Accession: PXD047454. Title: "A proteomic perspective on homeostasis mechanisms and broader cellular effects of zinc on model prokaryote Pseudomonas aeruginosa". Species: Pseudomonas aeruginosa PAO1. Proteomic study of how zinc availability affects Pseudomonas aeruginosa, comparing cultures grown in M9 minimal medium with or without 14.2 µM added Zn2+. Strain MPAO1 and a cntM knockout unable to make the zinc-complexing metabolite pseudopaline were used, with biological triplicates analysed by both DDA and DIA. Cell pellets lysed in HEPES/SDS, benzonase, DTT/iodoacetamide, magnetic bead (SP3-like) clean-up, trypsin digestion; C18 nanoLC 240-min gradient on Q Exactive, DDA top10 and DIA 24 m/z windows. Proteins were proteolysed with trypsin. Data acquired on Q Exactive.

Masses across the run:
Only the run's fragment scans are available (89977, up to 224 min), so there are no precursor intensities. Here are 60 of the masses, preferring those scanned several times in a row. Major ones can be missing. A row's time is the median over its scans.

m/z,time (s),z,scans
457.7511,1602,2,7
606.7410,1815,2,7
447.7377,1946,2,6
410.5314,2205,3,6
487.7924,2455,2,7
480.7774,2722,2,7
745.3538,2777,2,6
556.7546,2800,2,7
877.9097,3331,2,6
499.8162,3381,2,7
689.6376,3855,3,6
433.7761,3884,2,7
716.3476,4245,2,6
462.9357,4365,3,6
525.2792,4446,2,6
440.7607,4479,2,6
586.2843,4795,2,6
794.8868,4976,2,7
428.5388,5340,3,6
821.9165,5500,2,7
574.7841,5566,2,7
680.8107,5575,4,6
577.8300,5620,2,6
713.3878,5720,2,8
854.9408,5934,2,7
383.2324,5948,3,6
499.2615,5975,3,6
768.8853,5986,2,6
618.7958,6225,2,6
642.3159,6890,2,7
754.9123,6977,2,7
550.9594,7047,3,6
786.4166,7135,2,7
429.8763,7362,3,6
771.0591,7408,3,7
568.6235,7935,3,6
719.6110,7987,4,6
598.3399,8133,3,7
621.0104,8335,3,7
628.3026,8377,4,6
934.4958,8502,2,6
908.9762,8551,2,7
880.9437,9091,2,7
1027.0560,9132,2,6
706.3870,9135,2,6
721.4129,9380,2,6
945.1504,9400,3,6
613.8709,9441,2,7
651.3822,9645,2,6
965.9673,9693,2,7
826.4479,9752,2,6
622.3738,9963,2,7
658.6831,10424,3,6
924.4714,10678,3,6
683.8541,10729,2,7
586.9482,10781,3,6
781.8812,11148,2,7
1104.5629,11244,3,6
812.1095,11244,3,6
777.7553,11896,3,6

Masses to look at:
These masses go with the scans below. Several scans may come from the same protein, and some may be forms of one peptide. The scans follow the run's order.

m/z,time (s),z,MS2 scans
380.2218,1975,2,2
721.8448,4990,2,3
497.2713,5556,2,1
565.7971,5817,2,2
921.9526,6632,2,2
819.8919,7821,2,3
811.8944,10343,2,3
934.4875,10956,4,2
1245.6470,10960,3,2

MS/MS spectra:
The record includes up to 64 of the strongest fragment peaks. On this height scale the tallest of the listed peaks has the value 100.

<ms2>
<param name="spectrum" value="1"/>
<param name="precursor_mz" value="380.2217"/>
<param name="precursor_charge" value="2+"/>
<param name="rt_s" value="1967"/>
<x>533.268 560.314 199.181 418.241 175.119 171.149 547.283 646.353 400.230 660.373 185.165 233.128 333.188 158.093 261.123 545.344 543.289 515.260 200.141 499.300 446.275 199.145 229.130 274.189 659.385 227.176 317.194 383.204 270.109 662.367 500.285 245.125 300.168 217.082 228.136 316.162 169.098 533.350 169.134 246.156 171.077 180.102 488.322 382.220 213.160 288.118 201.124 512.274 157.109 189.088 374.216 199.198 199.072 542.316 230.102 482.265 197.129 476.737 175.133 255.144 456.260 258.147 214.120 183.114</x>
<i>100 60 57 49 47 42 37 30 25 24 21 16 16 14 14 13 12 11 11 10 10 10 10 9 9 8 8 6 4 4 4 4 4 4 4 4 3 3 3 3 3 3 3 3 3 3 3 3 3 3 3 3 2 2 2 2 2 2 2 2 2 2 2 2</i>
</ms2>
Ranking:
1. LLDTAAR (prob. 99%)
Protein: 4-hydroxy-tetrahydrodipicolinate reductase (dapB, P38103)
Explained peaks: 175.119 [y1], 246.156 [y2], 317.194 [y3], 418.241 [y4], 533.268 [y5], 646.353 [y6], 227.176 [b2], 157.109 [y1-H2O], 158.093 [y1-NH3], 229.130 [y2-NH3], 300.168 [y3-NH3], 400.230 [y4-H2O], 515.260 [y5-H2O], 199.181 [a2], 189.088 [internal DT-CO], 199.072 [internal DT-H2O], 217.082 [internal DT], 270.109 [internal DTA-H2O], 288.118 [internal DTA]

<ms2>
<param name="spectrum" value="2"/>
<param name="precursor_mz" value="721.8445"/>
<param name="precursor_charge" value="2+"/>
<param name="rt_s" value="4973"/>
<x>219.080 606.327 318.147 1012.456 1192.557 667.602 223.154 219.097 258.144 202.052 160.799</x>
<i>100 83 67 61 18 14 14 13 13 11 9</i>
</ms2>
Ranking:
1. AM(ox)VIGTTGFSADEK (prob. 60%)
Protein: 4-hydroxy-tetrahydrodipicolinate reductase (dapB, P38103), if the peptide is right
Explained peaks: 1012.456 [y10], 219.080 [b2], 318.147 [b3], 258.144 [y2-H2O]

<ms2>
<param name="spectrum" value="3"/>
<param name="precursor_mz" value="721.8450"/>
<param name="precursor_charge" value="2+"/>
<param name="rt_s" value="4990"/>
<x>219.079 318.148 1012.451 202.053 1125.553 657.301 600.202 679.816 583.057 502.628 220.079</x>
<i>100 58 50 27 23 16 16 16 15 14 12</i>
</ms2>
Ranking:
1. AM(ox)VIGTTGFSADEK (prob. 60%)
Protein: 4-hydroxy-tetrahydrodipicolinate reductase (dapB, P38103), if the peptide is right
Explained peaks: 1012.451 [y10], 1125.553 [y11], 219.079 [b2], 318.148 [b3]

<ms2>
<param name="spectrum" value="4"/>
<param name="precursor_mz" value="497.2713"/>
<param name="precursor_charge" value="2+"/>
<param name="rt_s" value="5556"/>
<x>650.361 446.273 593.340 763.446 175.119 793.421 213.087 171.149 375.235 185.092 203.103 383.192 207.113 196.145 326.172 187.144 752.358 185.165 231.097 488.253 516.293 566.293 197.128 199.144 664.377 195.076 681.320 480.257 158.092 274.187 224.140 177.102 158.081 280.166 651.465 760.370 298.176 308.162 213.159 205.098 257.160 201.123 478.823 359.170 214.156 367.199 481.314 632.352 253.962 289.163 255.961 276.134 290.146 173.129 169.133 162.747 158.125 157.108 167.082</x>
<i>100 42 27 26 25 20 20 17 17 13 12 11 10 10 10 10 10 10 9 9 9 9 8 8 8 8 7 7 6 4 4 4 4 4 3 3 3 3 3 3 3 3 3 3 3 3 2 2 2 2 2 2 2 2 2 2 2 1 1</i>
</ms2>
Ranking:
1. ETIGFATVR (prob. 99%)
Protein: 4-hydroxy-tetrahydrodipicolinate reductase (dapB, P38103)
Explained peaks: 175.119 [y1], 274.187 [y2], 375.235 [y3], 446.273 [y4], 593.340 [y5], 650.361 [y6], 763.446 [y7], 231.097 [b2], 157.108 [y1-H2O], 158.092 [y1-NH3], 257.160 [y2-NH3], 632.352 [y6-H2O], 213.087 [b2-H2O], 326.172 [b3-H2O], 383.192 [b4-H2O], 203.103 [a2], 173.129 [internal TV-CO], 177.102 [internal GF-CO], 201.123 [internal TV], 205.098 [internal GF], 276.134 [internal GFA]

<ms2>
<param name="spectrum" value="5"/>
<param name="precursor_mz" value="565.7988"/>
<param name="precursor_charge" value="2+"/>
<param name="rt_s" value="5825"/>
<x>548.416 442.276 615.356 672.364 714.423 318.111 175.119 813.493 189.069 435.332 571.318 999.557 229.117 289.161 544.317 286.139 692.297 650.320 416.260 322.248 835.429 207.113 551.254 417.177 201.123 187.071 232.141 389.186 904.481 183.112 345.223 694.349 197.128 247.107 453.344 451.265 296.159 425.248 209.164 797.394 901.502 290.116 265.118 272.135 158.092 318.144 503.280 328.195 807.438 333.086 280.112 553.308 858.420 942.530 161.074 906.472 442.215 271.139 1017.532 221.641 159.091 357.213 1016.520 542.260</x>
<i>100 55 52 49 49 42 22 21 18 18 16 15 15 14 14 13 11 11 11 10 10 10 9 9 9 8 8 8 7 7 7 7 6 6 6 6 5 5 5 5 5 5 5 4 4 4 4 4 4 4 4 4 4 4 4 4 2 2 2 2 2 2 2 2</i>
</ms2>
Ranking:
1. MGEVVAQALGR (prob. 90%)
Protein: 4-hydroxy-tetrahydrodipicolinate reductase (dapB, P38103)
Explained peaks: 175.119 [y1], 232.141 [y2], 345.223 [y3], 416.260 [y4], 544.317 [y5], 615.356 [y6], 714.423 [y7], 813.493 [y8], 942.530 [y9], 999.557 [y10], 189.069 [b2], 318.111 [b3], 417.177 [b4], 158.092 [y1-NH3], 328.195 [y3-NH3], 161.074 [a2], 290.116 [a3], 389.186 [a4], 271.139 [internal AQA], 286.139 [internal GEV]

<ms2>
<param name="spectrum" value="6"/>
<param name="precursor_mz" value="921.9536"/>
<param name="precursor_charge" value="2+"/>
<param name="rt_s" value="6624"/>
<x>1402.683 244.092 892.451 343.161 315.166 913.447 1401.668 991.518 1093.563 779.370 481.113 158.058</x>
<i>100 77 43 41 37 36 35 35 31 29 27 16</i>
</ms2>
Ranking:
1. AGDVVGDHTVLFAAEGER (prob. 90%)
Protein: 4-hydroxy-tetrahydrodipicolinate reductase (dapB, P38103)
Explained peaks: 779.370 [y7], 892.451 [y8], 991.518 [y9], 1401.668 [y13], 244.092 [b3], 343.161 [b4], 315.166 [a4]

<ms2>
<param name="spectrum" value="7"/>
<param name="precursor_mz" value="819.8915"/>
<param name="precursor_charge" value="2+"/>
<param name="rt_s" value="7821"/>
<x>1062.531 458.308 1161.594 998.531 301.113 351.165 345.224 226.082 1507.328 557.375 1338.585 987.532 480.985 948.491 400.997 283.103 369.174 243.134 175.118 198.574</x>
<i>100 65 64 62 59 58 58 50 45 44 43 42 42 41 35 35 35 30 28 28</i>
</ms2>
Ranking:
1. ENGLYDM(ox)QDVLGLR (prob. 90%)
Protein: 4-hydroxy-tetrahydrodipicolinate reductase (dapB, P38103)
Explained peaks: 175.118 [y1], 345.224 [y3], 458.308 [y4], 557.375 [y5], 1062.531 [y9], 301.113 [b3], 1161.594 [y10-CH4SO], 226.082 [b2-H2O], 283.103 [b3-H2O]

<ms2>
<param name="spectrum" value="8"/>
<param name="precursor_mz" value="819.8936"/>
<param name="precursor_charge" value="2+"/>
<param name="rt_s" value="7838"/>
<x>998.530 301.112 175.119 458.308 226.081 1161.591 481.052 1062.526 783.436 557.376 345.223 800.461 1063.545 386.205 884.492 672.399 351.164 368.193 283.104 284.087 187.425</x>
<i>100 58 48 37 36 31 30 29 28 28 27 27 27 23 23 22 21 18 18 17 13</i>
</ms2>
Same precursor as scan 7 and at about the same time. The peaks in common include scan 7's b3, y1, y3, y4, y5 and y9.
Ranking:
1. ENGLYDM(ox)QDVLGLR (prob. 99%)
Protein: 4-hydroxy-tetrahydrodipicolinate reductase (dapB, P38103)
Explained peaks: 175.119 [y1], 345.223 [y3], 458.308 [y4], 557.376 [y5], 672.399 [y6], 800.461 [y7], 1062.526 [y9], 301.112 [b3], 783.436 [y7-NH3], 998.530 [y9-CH4SO], 1161.591 [y10-CH4SO], 226.081 [b2-H2O], 283.104 [b3-H2O], 284.087 [b3-NH3]

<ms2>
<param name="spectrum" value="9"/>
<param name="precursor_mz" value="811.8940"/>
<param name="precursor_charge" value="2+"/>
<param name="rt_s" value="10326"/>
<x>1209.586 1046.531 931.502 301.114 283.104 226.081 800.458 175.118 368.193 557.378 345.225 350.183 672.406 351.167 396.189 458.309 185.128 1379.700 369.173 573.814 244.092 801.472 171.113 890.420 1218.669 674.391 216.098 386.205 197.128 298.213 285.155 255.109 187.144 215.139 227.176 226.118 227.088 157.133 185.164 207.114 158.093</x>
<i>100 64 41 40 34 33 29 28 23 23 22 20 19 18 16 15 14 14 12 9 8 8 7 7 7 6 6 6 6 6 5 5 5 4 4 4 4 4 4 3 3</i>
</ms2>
Compared with scan 7, the neutral mass is about 15.99 Da lighter. The peaks in common include scan 7's b3, y1, y3, y4 and y5. Moved by the same mass: scan 7's y9 to 1046.531.
Ranking:
1. ENGLYDMQDVLGLR (prob. 99%)
Protein: 4-hydroxy-tetrahydrodipicolinate reductase (dapB, P38103)
Explained peaks: 175.118 [y1], 345.225 [y3], 458.309 [y4], 557.378 [y5], 672.406 [y6], 800.458 [y7], 931.502 [y8], 1046.531 [y9], 1209.586 [y10], 1379.700 [y12], 244.092 [b2], 301.114 [b3], 158.093 [y1-NH3], 226.081 [b2-H2O], 283.104 [b3-H2O], 396.189 [b4-H2O], 216.098 [a2], 171.113 [internal GL], 285.155 [internal NGL]

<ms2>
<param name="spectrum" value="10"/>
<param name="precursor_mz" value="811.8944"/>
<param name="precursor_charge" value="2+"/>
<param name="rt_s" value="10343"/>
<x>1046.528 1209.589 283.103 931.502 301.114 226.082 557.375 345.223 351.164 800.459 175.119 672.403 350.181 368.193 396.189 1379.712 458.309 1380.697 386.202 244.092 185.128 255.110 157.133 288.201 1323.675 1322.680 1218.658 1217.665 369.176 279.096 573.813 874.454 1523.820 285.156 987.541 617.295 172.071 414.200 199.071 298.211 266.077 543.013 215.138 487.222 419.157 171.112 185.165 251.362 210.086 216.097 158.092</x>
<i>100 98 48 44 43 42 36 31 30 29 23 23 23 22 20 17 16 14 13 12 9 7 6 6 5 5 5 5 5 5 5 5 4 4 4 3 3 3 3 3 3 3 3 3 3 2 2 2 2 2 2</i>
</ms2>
Same precursor as scan 9 and at about the same time. Recurring here: scan 9's y3, y4, y5, y6, y7, y8, y9 and y10.
Ranking:
1. ENGLYDMQDVLGLR (prob. 99%)
Protein: 4-hydroxy-tetrahydrodipicolinate reductase (dapB, P38103)
Explained peaks: 175.119 [y1], 288.201 [y2], 345.223 [y3], 458.309 [y4], 557.375 [y5], 672.403 [y6], 800.459 [y7], 931.502 [y8], 1046.528 [y9], 1209.589 [y10], 1322.680 [y11], 244.092 [b2], 301.114 [b3], 414.200 [b4], 158.092 [y1-NH3], 226.082 [b2-H2O], 283.103 [b3-H2O], 396.189 [b4-H2O], 216.097 [a2], 386.202 [a4], 171.112 [internal GL], 172.071 [internal NG], 279.096 [internal YD], 285.156 [internal NGL], 1323.675 [y11 isotope]

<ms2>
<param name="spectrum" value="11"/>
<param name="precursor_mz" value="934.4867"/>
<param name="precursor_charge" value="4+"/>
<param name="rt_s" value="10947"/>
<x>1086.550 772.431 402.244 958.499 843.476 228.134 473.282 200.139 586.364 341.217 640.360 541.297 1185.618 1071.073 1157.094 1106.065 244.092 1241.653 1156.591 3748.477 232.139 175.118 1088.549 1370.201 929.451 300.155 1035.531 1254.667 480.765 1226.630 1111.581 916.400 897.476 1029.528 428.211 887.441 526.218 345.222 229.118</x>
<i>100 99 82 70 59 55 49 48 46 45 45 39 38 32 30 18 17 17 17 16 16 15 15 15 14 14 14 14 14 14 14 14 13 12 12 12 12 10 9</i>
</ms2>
Ranking:
1. NLIEAVQQTGGAAGLTAAVDRPDSTLVGADAGELAGLGR (prob. 99%)
Protein: 4-hydroxy-tetrahydrodipicolinate reductase (dapB, P38103)
Explained peaks: 175.118 [y1], 232.139 [y2], 345.222 [y3], 402.244 [y4], 473.282 [y5], 586.364 [y6], 772.431 [y8], 958.499 [y10], 1029.528 [y11], 1086.550 [y12], 1185.618 [y13], 1106.065 [y23(2+)], 1156.591 [y24(2+)], 1241.653 [y26(2+)], 228.134 [b2], 341.217 [b3], 541.297 [b5], 640.360 [b6], 1111.581 [b11], 200.139 [a2], 244.092 [internal GAD], 300.155 [internal EAV], 428.211 [internal EAVQ], 1157.094 [y24(2+) isotope]

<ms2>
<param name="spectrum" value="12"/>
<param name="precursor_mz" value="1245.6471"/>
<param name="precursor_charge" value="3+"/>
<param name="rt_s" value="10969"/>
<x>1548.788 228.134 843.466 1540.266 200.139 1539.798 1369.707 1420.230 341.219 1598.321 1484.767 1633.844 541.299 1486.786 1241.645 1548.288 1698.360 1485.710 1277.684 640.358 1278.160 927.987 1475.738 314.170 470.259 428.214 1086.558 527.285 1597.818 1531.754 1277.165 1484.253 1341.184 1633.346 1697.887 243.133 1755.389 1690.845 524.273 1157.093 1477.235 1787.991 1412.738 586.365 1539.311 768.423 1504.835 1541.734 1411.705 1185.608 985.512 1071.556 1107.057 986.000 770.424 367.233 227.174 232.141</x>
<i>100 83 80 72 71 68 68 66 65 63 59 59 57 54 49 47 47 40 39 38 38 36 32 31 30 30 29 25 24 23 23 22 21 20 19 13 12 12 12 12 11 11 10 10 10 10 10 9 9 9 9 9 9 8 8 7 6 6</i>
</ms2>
The same neutral mass as scan 11, at another charge and at about the same time. The peaks in common include scan 11's b3, b5, b6, y2, y6, y12, y13 and y26(2+).
Ranking:
1. NLIEAVQQTGGAAGLTAAVDRPDSTLVGADAGELAGLGR (prob. 99%)
Protein: 4-hydroxy-tetrahydrodipicolinate reductase (dapB, P38103)
Explained peaks: 232.141 [y2], 586.365 [y6], 843.466 [y9], 1086.558 [y12], 1185.608 [y13], 1486.786 [y16], 927.987 [y19(2+)], 985.512 [y20(2+)], 1241.645 [y26(2+)], 1277.165 [y27(2+)], 1341.184 [y29(2+)], 1369.707 [y30(2+)], 1420.230 [y31(2+)], 1484.253 [y32(2+)], 1548.288 [y33(2+)], 1597.818 [y34(2+)], 1633.346 [y35(2+)], 228.134 [b2], 341.219 [b3], 470.259 [b4], 541.299 [b5], 640.358 [b6], 768.423 [b7], 1411.705 [y31-NH3(2+)], 1475.738 [y32-NH3(2+)], 524.273 [b5-NH3], 200.139 [a2], 227.174 [internal LI], 243.133 [internal IE], 314.170 [internal IEA], 428.214 [internal EAVQ], 1484.767 [y32(2+) isotope], 1548.788 [y33(2+) isotope], 1598.321 [y34(2+) isotope], 1633.844 [y35(2+) isotope]

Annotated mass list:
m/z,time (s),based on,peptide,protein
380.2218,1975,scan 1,LLDTAAR,dapB
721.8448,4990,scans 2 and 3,AM(ox)VIGTTGFSADEK (uncertain),"dapB, if the peptide is right"
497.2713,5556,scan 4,ETIGFATVR,dapB
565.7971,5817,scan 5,MGEVVAQALGR,dapB
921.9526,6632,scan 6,AGDVVGDHTVLFAAEGER,dapB
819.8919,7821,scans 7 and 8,ENGLYDM(ox)QDVLGLR,dapB
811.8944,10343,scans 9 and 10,ENGLYDMQDVLGLR,dapB
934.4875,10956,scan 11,NLIEAVQQTGGAAGLTAAVDRPDSTLVGADAGELAGLGR,dapB
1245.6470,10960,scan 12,NLIEAVQQTGGAAGLTAAVDRPDSTLVGADAGELAGLGR,dapB

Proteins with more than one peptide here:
- Scans 1, 4, 5, 6, 7, 8, 9, 10, 11 and 12: 6 peptides of 4-hydroxy-tetrahydrodipicolinate reductase (dapB, P38103). These scans cover residues 16-54, 136-142, 171-181, 201-227 and 255-268 of its 268 residues. Scans 2 and 3 may belong here too.